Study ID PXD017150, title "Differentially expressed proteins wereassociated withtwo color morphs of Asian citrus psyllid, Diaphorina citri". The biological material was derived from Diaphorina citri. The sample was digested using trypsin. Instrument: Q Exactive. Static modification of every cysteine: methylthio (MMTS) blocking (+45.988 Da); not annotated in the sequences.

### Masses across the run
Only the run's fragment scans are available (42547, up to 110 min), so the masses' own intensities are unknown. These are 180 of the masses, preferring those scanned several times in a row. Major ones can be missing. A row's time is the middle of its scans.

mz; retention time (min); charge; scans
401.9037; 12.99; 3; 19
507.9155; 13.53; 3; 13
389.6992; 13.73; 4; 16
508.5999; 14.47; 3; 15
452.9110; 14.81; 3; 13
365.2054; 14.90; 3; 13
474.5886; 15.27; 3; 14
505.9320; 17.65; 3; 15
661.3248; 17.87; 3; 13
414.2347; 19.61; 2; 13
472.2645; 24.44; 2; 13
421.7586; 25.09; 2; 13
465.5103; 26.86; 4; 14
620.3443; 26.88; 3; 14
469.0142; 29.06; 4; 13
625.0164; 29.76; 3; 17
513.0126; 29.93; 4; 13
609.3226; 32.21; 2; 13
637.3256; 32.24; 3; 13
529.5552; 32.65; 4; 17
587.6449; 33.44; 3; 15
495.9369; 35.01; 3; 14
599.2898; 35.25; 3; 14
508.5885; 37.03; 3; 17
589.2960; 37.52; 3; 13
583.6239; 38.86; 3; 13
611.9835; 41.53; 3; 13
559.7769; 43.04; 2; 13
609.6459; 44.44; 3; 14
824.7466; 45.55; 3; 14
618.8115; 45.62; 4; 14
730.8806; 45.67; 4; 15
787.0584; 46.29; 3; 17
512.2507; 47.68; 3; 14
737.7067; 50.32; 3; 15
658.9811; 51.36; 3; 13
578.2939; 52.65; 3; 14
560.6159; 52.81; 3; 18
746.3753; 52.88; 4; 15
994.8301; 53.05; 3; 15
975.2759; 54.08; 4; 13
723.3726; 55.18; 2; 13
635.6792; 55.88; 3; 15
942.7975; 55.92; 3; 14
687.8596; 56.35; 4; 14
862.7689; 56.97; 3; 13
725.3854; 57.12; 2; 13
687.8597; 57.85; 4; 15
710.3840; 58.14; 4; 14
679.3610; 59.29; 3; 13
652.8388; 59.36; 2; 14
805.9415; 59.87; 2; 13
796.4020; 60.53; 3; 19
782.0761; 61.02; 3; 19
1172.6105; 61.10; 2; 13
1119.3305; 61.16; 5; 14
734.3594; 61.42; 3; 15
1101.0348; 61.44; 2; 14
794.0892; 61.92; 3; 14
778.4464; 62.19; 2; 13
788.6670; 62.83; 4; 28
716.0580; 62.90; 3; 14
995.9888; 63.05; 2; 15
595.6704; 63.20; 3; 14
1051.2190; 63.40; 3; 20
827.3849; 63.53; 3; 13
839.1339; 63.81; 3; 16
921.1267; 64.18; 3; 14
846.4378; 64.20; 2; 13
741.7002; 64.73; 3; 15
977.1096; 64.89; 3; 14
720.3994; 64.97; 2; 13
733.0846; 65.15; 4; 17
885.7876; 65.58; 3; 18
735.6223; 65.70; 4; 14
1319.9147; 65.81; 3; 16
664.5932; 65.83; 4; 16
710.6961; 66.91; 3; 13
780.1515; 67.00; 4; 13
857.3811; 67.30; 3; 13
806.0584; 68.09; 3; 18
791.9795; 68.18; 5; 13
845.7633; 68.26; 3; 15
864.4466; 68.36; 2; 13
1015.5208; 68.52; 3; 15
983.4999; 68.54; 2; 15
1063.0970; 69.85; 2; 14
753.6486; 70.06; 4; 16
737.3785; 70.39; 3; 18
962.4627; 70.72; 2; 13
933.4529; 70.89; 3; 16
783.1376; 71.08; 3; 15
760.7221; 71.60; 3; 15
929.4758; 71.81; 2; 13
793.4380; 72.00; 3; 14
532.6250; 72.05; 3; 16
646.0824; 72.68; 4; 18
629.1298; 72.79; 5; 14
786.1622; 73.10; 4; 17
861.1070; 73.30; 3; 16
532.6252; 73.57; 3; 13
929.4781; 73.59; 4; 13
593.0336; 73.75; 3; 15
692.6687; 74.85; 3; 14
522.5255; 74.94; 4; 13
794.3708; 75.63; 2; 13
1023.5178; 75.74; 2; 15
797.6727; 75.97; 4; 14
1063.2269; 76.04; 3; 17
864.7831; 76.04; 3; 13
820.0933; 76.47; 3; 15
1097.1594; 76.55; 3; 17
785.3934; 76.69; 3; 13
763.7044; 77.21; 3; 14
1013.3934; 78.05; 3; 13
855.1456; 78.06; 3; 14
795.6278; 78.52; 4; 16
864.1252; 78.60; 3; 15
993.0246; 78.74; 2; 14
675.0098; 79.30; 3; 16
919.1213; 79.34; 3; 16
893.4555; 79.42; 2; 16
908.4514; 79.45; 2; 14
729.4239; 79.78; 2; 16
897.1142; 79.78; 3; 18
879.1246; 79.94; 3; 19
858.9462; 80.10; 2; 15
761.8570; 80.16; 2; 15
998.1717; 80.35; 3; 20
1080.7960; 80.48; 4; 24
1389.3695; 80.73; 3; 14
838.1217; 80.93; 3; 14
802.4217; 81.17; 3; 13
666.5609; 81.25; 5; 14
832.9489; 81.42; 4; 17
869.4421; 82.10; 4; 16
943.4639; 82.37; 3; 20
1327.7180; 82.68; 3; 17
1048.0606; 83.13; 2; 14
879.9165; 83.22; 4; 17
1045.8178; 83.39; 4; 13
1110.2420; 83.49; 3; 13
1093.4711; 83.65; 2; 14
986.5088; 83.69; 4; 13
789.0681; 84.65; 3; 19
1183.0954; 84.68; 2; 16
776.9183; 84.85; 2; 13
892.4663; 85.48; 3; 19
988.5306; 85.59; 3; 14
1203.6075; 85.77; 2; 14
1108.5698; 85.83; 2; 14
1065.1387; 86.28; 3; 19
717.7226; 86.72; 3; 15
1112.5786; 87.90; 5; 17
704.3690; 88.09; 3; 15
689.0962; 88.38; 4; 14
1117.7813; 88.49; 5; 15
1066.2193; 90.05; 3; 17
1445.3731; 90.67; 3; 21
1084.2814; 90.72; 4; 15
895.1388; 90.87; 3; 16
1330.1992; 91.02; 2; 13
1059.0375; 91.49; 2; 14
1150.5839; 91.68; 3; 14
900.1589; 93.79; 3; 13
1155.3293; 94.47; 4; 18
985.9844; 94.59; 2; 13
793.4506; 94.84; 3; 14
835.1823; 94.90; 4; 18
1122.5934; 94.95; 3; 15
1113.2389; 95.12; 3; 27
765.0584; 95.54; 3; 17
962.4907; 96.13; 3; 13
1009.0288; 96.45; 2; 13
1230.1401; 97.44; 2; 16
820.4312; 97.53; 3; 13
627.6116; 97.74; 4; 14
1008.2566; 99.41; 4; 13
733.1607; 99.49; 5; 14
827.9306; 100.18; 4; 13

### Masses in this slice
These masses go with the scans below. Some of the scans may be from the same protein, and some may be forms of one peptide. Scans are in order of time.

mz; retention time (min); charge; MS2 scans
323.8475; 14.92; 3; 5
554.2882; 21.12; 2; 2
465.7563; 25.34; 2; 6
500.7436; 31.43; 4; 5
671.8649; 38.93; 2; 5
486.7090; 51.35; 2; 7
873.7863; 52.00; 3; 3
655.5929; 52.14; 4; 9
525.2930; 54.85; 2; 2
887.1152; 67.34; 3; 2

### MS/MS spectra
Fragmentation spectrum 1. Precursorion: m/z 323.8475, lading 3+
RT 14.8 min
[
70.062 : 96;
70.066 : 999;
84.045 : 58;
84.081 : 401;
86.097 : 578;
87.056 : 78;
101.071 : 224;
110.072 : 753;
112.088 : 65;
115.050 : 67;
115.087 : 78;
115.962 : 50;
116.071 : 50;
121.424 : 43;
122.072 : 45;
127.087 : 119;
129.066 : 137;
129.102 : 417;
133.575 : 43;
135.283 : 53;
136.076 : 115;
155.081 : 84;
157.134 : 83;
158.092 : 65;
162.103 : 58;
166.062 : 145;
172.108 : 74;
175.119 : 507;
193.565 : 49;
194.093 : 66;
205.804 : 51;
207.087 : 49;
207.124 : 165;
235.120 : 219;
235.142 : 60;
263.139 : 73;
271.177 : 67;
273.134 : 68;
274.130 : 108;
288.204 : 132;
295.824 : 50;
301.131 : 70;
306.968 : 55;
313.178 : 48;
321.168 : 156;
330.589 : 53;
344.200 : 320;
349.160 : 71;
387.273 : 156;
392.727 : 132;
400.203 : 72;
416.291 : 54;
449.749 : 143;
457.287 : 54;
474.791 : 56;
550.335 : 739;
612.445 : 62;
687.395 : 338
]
Candidate: AGGPHYVLR [confident]
Source protein: L-glutamate gamma-semialdehyde dehydrogenase (LOC103514504, A0A3Q0J968)
Labelled peaks: 175.119 is y1; 288.204 is y2; 387.273 is y3; 550.335 is y4; 687.395 is y5; 344.200 is y5²⁺; 392.727 is y6²⁺; 449.749 is y8²⁺; 129.066 is b2; 271.177 is y2-NH3; 101.071 is a2; 158.092 is a3; 87.056 is internal GG-CO; 115.050 is internal GG; 127.087 is internal GP-CO; 155.081 is internal GP; 207.124 is internal PH-CO; 235.120 is internal PH; 263.139 is internal YV; 273.134 is internal HY-CO; 301.131 is internal HY; 349.160 is internal GGPH; 70.066 is imm. P; 86.097 is imm. L/I; 110.072 is imm. H; 112.088 is imm. R-NH3; 136.076 is imm. Y

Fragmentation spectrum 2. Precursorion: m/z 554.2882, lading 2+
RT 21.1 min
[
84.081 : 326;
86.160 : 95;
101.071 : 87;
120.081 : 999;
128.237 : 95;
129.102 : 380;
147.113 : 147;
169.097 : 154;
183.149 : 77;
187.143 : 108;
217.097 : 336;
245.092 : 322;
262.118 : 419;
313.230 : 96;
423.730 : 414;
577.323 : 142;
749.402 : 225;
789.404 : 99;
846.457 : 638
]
Candidate: FNPATETVTK [fairly confident]
Source protein: Regucalcin-like (LOC103519478, A0A3Q0JE89)
Labelled peaks: 147.113 is y1; 577.323 is y5; 749.402 is y7; 846.457 is y8; 423.730 is y8²⁺; 262.118 is b2; 129.102 is y1-H2O; 245.092 is b2-NH3; 169.097 is internal PA; 84.081 is imm. K-NH3; 120.081 is imm. F

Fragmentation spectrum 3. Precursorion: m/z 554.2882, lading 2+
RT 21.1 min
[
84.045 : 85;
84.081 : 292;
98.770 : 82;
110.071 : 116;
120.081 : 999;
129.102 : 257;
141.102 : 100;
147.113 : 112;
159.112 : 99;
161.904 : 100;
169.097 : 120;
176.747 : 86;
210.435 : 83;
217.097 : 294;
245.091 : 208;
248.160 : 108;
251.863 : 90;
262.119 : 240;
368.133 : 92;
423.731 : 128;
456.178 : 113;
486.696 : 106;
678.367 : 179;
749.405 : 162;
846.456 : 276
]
The same precursor as scan 2 and at about the same time. Shared peaks include that scan's b2, y1, y7, y8 and y8²⁺.
Candidate: FNPATETVTK [confident]
Source protein: Regucalcin-like (LOC103519478, A0A3Q0JE89)
Labelled peaks: 147.113 is y1; 248.160 is y2; 678.367 is y6; 749.405 is y7; 846.456 is y8; 423.731 is y8²⁺; 262.119 is b2; 129.102 is y1-H2O; 245.091 is b2-NH3; 141.102 is internal PA-CO; 169.097 is internal PA; 84.045 is imm. E-H2O; 84.081 is imm. K-NH3; 120.081 is imm. F

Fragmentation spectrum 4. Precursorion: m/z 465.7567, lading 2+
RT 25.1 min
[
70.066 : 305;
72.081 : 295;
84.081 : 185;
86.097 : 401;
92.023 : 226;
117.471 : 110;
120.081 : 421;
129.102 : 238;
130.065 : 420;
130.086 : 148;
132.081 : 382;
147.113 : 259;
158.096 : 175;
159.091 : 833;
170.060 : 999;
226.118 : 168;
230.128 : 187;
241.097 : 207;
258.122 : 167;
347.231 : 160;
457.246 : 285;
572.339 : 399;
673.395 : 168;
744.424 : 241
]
Candidate: WATPQSIK [confident]
Source protein: L-glutamate gamma-semialdehyde dehydrogenase (LOC103514504, A0A3Q0J968)
Labelled peaks: 147.113 is y1; 347.231 is y3; 572.339 is y5; 673.395 is y6; 744.424 is y7; 258.122 is b2; 129.102 is y1-H2O; 130.086 is y1-NH3; 230.128 is a2; 457.246 is prec-NH3²⁺; 226.118 is internal PQ; 70.066 is imm. P; 84.081 is imm. K-NH3; 86.097 is imm. L/I; 159.091 is imm. W

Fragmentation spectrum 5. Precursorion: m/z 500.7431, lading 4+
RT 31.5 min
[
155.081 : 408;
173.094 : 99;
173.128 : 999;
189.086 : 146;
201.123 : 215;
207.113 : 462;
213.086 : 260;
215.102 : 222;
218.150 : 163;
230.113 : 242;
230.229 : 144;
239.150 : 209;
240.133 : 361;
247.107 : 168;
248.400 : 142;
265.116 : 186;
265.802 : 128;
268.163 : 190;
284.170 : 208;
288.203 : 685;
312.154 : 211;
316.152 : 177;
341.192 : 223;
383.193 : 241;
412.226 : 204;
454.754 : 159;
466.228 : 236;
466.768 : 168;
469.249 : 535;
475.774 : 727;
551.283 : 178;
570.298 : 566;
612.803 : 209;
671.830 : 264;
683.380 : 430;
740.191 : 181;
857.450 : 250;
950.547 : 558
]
Candidate: unknown

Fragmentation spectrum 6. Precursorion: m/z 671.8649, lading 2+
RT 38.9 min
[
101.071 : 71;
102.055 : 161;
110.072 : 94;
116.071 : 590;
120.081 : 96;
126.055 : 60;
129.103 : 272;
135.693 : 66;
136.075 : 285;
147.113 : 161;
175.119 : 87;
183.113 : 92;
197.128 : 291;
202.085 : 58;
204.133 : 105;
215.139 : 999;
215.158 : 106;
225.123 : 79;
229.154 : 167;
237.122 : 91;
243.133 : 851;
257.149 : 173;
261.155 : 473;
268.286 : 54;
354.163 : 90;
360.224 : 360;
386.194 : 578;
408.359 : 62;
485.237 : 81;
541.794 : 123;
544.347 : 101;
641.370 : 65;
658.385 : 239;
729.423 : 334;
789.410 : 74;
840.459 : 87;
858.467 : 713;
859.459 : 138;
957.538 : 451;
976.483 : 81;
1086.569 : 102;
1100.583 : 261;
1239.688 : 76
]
Candidate: none found

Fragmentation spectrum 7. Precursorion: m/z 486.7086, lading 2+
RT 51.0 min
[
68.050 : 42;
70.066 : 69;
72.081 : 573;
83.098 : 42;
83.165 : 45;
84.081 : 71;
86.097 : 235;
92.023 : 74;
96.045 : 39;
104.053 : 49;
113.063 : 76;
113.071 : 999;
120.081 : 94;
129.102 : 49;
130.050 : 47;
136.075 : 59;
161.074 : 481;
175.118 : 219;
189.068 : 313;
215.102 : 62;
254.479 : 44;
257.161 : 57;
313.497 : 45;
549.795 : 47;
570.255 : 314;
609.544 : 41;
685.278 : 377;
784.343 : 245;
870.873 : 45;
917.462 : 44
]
Candidate: unknown

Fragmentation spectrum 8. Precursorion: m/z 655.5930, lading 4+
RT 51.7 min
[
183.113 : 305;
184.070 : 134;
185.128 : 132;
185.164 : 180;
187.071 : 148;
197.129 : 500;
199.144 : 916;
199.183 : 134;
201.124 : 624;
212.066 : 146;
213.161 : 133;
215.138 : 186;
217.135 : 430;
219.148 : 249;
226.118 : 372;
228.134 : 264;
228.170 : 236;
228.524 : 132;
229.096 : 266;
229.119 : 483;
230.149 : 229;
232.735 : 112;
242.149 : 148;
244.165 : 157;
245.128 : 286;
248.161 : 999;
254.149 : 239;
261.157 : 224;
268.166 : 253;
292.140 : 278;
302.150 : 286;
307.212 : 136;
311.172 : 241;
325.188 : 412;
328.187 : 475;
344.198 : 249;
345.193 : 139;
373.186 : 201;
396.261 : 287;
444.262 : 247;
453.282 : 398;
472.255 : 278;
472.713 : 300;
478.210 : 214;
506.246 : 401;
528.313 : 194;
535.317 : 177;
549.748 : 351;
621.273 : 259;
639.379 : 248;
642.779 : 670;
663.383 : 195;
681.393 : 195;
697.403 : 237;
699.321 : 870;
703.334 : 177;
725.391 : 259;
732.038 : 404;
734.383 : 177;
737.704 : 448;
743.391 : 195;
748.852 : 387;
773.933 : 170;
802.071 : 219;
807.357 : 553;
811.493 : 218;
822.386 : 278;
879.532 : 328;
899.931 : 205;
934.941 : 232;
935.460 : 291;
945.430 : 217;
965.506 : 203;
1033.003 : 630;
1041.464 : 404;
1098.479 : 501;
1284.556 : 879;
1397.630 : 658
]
Candidate: VVEVKPVAGPFVLGEGPHWDEETK [confident]
Source protein: Regucalcin-like (LOC103519478, A0A3Q0JE89)
Labelled peaks: 248.161 is y2; 506.246 is y4; 621.273 is y5; 807.357 is y6; 472.713 is y7²⁺; 1041.464 is y8; 1098.479 is y9; 549.748 is y9²⁺; 1284.556 is y11; 642.779 is y11²⁺; 1397.630 is y12; 699.321 is y12²⁺; 748.852 is y13²⁺; 822.386 is y14²⁺; 934.941 is y17²⁺; 1033.003 is y19²⁺; 199.144 is b2; 328.187 is b3; 879.532 is b9; 230.149 is y2-H2O; 185.164 is internal VL-CO; 187.071 is internal GE; 197.129 is internal PV; 201.124 is internal VE-CO; 213.161 is internal VL; 217.135 is internal PF-CO; 226.118 is internal AGP; 228.134 is internal VAG; 228.170 is internal VK; 229.119 is internal VE; 245.128 is internal PF; 268.166 is internal PVA; 292.140 is internal GPH; 302.150 is internal GPF; 325.188 is internal PVAG; 344.198 is internal PFV; 373.186 is internal AGPF; 396.261 is internal KPVA

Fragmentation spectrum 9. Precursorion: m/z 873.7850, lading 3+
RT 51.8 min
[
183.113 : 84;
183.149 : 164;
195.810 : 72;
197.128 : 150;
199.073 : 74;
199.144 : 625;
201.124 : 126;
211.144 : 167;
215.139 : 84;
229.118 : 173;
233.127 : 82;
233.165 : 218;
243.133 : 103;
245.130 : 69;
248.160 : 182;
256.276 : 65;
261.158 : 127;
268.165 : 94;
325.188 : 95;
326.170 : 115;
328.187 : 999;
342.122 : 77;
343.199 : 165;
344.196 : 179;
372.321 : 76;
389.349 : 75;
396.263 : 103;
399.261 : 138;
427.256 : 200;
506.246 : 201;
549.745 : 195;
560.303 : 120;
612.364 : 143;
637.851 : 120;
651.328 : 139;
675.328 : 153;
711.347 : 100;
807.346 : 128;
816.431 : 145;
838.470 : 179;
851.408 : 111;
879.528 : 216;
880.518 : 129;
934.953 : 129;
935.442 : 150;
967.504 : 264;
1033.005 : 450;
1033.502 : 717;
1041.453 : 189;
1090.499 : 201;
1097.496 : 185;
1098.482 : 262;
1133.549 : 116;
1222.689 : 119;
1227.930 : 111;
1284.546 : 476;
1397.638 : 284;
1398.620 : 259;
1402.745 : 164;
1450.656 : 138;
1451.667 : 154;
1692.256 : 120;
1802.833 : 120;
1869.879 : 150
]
The same neutral mass as scan 8, in a different charge state and at about the same time. Shared peaks include that scan's y6, y8, y9, y9²⁺, y11, y12, y17²⁺ and y19²⁺.
Candidate: VVEVKPVAGPFVLGEGPHWDEETK [confident]
Source protein: Regucalcin-like (LOC103519478, A0A3Q0JE89)
Labelled peaks: 248.160 is y2; 506.246 is y4; 807.346 is y6; 1041.453 is y8; 1098.482 is y9; 549.745 is y9²⁺; 1284.546 is y11; 1397.638 is y12; 934.953 is y17²⁺; 1033.005 is y19²⁺; 199.144 is b2; 328.187 is b3; 427.256 is b4; 879.528 is b9; 838.470 is b17²⁺; 399.261 is a4; 197.128 is internal PV; 201.124 is internal VE-CO; 229.118 is internal VE; 245.130 is internal PF; 268.165 is internal PVA; 325.188 is internal PVAG; 344.196 is internal PFV; 396.263 is internal KPVA; 1033.502 is y19²⁺ M+1

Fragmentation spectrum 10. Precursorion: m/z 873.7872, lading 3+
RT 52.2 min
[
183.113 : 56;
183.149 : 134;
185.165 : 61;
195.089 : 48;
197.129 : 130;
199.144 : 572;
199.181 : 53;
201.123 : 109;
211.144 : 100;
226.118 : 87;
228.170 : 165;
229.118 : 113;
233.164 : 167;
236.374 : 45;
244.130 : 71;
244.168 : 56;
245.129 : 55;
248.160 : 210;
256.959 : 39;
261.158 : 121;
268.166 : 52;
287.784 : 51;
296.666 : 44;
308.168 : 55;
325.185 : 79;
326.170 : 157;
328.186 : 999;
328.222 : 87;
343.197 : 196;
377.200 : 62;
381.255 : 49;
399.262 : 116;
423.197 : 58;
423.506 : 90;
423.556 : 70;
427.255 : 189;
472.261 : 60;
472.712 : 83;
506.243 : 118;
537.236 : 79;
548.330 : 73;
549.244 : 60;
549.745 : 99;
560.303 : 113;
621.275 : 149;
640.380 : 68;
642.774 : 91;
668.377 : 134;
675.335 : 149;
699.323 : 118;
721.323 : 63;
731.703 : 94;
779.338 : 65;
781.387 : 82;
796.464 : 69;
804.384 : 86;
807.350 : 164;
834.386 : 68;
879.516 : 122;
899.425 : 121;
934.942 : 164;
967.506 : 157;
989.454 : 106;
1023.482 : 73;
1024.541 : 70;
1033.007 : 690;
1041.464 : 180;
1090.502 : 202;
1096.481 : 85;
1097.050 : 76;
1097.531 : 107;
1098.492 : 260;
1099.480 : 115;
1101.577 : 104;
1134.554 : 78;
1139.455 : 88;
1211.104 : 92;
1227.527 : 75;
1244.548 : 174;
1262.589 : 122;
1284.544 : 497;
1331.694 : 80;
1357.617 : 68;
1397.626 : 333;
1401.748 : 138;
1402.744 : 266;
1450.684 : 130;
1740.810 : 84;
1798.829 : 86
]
Same neutral mass as scan 8, in a different charge state and at about the same time. Recurring here: that scan's y9, y9²⁺, y11, y11²⁺, y12, y12²⁺, y17²⁺ and y19²⁺.
Candidate: VVEVKPVAGPFVLGEGPHWDEETK [confident]
Source protein: Regucalcin-like (LOC103519478, A0A3Q0JE89)
Labelled peaks: 248.160 is y2; 377.200 is y3; 506.243 is y4; 621.275 is y5; 807.350 is y6; 472.712 is y7²⁺; 1041.464 is y8; 1098.492 is y9; 549.745 is y9²⁺; 1227.527 is y10; 1284.544 is y11; 642.774 is y11²⁺; 1397.626 is y12; 699.323 is y12²⁺; 1740.810 is y15; 899.425 is y16²⁺; 934.942 is y17²⁺; 1033.007 is y19²⁺; 1097.050 is y20²⁺; 1211.104 is y22²⁺; 199.144 is b2; 328.186 is b3; 427.255 is b4; 879.516 is b9; 399.262 is a4; 197.129 is internal PV; 201.123 is internal VE-CO; 226.118 is internal AGP; 228.170 is internal VK; 229.118 is internal VE; 245.129 is internal PF; 268.166 is internal PVA; 325.185 is internal PVAG

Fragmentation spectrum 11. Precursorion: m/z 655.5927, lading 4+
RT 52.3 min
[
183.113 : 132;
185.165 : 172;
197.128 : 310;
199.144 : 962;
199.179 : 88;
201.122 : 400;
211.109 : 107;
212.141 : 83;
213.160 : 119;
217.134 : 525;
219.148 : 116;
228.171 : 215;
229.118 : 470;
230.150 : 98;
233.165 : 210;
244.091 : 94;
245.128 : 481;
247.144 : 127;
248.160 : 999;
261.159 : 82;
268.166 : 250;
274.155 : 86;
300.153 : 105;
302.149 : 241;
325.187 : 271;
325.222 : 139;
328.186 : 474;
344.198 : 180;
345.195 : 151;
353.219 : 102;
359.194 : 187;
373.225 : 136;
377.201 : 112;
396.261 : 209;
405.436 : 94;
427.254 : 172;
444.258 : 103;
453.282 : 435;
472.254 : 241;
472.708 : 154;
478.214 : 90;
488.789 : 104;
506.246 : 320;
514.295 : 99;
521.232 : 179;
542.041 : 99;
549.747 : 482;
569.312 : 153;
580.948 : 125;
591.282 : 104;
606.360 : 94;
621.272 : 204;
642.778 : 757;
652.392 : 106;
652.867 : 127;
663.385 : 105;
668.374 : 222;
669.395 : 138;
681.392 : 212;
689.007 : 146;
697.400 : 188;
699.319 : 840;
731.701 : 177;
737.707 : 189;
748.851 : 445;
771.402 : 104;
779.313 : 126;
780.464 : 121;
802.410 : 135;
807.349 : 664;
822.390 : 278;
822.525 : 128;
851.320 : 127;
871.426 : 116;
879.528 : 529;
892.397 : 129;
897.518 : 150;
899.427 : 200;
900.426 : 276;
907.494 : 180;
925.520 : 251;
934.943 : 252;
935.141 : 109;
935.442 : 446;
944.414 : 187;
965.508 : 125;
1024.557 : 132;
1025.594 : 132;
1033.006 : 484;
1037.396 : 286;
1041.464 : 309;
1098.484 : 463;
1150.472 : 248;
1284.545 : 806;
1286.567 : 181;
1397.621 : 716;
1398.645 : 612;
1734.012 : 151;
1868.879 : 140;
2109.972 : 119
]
Same precursor as scan 8. Recurring here: that scan's y11, y11²⁺, y12, y12²⁺, y13²⁺, y14²⁺, y17²⁺ and y19²⁺.
Candidate: VVEVKPVAGPFVLGEGPHWDEETK [confident]
Source protein: Regucalcin-like (LOC103519478, A0A3Q0JE89)
Labelled peaks: 248.160 is y2; 377.201 is y3; 506.246 is y4; 621.272 is y5; 807.349 is y6; 944.414 is y7; 472.708 is y7²⁺; 1041.464 is y8; 521.232 is y8²⁺; 1098.484 is y9; 549.747 is y9²⁺; 1284.545 is y11; 642.778 is y11²⁺; 1397.621 is y12; 699.319 is y12²⁺; 748.851 is y13²⁺; 822.390 is y14²⁺; 580.948 is y15³⁺; 899.427 is y16²⁺; 1868.879 is y17; 934.943 is y17²⁺; 1033.006 is y19²⁺; 689.007 is y19³⁺; 731.701 is y20³⁺; 199.144 is b2; 328.186 is b3; 427.254 is b4; 879.528 is b9; 488.789 is b10²⁺; 230.150 is y2-H2O; 359.194 is y3-H2O; 185.165 is internal VL-CO; 197.128 is internal PV; 201.122 is internal VE-CO; 211.109 is internal VE-H2O; 213.160 is internal VL; 217.134 is internal PF-CO; 219.148 is internal FV-CO; 228.171 is internal VK; 229.118 is internal VE; 244.091 is internal GEG; 245.128 is internal PF; 247.144 is internal FV; 268.166 is internal PVA; 300.153 is internal LGE; 302.149 is internal GPF; 325.187 is internal PVAG; 325.222 is internal VKP; 344.198 is internal PFV; 396.261 is internal KPVA; 569.312 is internal PVAGPF; 935.442 is y17²⁺ M+1

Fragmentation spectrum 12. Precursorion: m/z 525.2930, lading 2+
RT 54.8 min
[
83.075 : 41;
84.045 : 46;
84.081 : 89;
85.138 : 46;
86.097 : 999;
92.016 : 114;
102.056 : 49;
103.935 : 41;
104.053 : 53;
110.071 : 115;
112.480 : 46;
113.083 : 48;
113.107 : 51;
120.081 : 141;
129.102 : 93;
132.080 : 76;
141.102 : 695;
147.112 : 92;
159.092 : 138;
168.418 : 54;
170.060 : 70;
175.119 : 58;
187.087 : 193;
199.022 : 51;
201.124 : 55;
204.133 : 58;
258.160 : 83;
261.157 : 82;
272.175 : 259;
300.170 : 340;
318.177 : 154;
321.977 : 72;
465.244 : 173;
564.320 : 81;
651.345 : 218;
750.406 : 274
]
Candidate: LWVSVFGGGK [confident]
Source protein: Regucalcin-like (LOC103519478, A0A3Q0JE89)
Labelled peaks: 147.112 is y1; 204.133 is y2; 261.157 is y3; 318.177 is y4; 465.244 is y5; 651.345 is y7; 750.406 is y8; 300.170 is b2; 129.102 is y1-H2O; 272.175 is a2; 84.081 is imm. K-NH3; 86.097 is imm. L/I; 120.081 is imm. F; 159.092 is imm. W

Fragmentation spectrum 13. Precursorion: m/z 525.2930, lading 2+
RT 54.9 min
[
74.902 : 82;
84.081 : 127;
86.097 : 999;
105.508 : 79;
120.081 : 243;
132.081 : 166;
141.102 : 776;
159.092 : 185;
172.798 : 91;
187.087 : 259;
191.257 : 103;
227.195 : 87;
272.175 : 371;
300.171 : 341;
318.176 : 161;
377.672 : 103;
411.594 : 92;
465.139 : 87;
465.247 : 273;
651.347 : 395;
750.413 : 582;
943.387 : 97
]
The same precursor as scan 12 and at about the same time. Shared peaks include that scan's b2, y4, y5, y7 and y8.
Candidate: LWVSVFGGGK [fairly confident]
Source protein: Regucalcin-like (LOC103519478, A0A3Q0JE89)
Labelled peaks: 318.176 is y4; 465.247 is y5; 651.347 is y7; 750.413 is y8; 300.171 is b2; 272.175 is a2; 84.081 is imm. K-NH3; 86.097 is imm. L/I; 120.081 is imm. F; 159.092 is imm. W

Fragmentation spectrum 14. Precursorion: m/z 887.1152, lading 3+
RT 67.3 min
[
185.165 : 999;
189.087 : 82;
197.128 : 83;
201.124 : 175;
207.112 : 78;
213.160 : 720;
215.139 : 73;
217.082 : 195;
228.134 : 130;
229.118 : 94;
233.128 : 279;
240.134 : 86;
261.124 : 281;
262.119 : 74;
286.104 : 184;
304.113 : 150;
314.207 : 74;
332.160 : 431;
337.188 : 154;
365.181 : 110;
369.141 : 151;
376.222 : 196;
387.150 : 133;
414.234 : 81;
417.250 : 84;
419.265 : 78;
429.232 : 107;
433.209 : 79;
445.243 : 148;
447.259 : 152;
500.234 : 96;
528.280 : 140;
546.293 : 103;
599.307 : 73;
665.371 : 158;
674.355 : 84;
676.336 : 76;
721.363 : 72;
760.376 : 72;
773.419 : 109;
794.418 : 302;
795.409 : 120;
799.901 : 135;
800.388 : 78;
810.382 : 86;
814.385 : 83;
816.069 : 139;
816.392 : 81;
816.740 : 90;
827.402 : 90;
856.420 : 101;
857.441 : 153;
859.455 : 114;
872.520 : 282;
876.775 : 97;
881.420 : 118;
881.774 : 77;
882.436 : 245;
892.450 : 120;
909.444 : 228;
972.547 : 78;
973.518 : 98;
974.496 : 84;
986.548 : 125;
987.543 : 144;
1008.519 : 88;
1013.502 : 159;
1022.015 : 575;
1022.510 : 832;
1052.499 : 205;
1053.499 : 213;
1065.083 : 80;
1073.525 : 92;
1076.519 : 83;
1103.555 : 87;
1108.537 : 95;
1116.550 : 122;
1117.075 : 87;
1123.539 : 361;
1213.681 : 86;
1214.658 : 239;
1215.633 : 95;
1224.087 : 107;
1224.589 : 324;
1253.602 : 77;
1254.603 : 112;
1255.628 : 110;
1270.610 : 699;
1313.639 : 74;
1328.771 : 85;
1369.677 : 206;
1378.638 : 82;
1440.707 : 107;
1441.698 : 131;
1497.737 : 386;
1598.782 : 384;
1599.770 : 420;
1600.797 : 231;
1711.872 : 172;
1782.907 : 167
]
Candidate: IVTDSTPYALTGAVFAE[Methyl]DESFQKR [fairly confident]
Source protein: L-glutamate gamma-semialdehyde dehydrogenase (LOC103514504, A0A3Q0J968)
Labelled peaks: 665.371 is y5; 794.418 is y6; 909.444 is y7; 1052.499 is y8; 1123.539 is y9; 1270.610 is y10; 1369.677 is y11; 1440.707 is y12; 1497.737 is y13; 1598.782 is y14; 799.901 is y14²⁺; 1711.872 is y15; 1782.907 is y16; 1022.015 is y18²⁺; 1224.087 is y22²⁺; 816.392 is y22³⁺; 213.160 is b2; 314.207 is b3; 429.232 is b4; 676.336 is y11-H2O²⁺; 1013.502 is y18-NH3²⁺; 599.307 is b6-H2O; 185.165 is a2; 228.134 is internal GAV; 286.104 is internal TDS-H2O; 304.113 is internal TDS; 332.160 is internal PYA; 433.209 is internal TPYA; 445.243 is internal PYAL; 546.293 is internal PYALT; 1022.510 is y18²⁺ M+1; 1053.499 is y8 M+1; 1441.698 is y12 M+1

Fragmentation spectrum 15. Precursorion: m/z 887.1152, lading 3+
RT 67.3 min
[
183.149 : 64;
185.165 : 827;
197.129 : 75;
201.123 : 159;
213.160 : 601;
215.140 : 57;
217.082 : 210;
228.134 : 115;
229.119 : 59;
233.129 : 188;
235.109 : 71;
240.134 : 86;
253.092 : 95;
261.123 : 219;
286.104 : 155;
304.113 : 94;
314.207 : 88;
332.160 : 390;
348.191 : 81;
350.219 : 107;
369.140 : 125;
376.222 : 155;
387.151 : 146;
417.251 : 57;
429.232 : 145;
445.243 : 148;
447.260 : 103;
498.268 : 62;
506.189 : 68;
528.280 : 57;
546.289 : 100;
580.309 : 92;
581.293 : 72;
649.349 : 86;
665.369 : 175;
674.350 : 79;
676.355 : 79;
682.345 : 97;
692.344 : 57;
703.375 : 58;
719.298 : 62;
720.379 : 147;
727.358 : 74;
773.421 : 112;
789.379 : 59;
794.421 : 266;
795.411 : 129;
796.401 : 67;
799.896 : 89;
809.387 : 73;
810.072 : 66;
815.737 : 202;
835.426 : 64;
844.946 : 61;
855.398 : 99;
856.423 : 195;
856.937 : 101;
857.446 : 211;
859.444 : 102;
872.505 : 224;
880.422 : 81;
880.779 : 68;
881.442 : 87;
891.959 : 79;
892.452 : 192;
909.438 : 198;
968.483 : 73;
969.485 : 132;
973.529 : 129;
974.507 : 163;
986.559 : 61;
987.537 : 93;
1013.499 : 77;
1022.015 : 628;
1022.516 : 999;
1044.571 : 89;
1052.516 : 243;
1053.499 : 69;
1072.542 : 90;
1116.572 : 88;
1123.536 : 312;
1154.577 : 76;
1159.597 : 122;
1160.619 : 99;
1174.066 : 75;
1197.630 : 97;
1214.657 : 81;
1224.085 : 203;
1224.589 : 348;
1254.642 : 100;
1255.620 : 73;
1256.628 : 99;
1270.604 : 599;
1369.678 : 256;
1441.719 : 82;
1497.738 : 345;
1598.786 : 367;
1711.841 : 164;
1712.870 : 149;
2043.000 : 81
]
Same precursor as scan 14 and at about the same time. Recurring here: scan 14's y10, y11, y13, y14, y14²⁺, y15, y18²⁺ and y22²⁺.
Candidate: IVTDSTPYALTGAVFAE[Methyl]DESFQKR [fairly confident]
Source protein: L-glutamate gamma-semialdehyde dehydrogenase (LOC103514504, A0A3Q0J968)
Labelled peaks: 665.369 is y5; 794.421 is y6; 909.438 is y7; 1052.516 is y8; 1123.536 is y9; 1270.604 is y10; 1369.678 is y11; 1497.738 is y13; 1598.786 is y14; 799.896 is y14²⁺; 1711.841 is y15; 856.423 is y15²⁺; 891.959 is y16²⁺; 2043.000 is y18; 1022.015 is y18²⁺; 1072.542 is y19²⁺; 1224.085 is y22²⁺; 213.160 is b2; 314.207 is b3; 429.232 is b4; 1013.499 is y18-NH3²⁺; 185.165 is a2; 881.442 is prec-NH3³⁺; 228.134 is internal GAV; 286.104 is internal TDS-H2O; 304.113 is internal TDS; 332.160 is internal PYA; 348.191 is internal YAL; 445.243 is internal PYAL; 546.289 is internal PYALT; 1022.516 is y18²⁺ M+1; 1224.589 is y22²⁺ M+1

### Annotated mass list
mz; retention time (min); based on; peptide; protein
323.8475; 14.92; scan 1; AGGPHYVLR; L-glutamate gamma-semialdehyde dehydrogenase (A0A3Q0J968)
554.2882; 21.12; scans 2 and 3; FNPATETVTK; Regucalcin-like (A0A3Q0JE89)
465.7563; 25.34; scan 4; WATPQSIK; L-glutamate gamma-semialdehyde dehydrogenase (A0A3Q0J968)
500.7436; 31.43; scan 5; no label; -
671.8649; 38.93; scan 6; no label; -
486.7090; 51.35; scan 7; no label; -
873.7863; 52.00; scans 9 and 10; VVEVKPVAGPFVLGEGPHWDEETK; Regucalcin-like (A0A3Q0JE89)
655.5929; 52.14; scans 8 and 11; VVEVKPVAGPFVLGEGPHWDEETK; Regucalcin-like (A0A3Q0JE89)
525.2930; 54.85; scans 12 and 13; LWVSVFGGGK; Regucalcin-like (A0A3Q0JE89)
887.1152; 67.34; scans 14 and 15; IVTDSTPYALTGAVFAE[Methyl]DESFQKR; L-glutamate gamma-semialdehyde dehydrogenase (A0A3Q0J968)

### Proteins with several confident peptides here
- Scans 1, 4, 14 and 15: 3 peptides of L-glutamate gamma-semialdehyde dehydrogenase (LOC103514504, A0A3Q0J968). These scans cover residues 449-472 and 512-528 of its 543 residues.
- Scans 2, 3, 8, 9, 10, 11, 12 and 13: 3 peptides of Regucalcin-like (LOC103519478, A0A3Q0JE89). These scans cover residues 2-25, 40-49 and 150-159 of its 237 residues.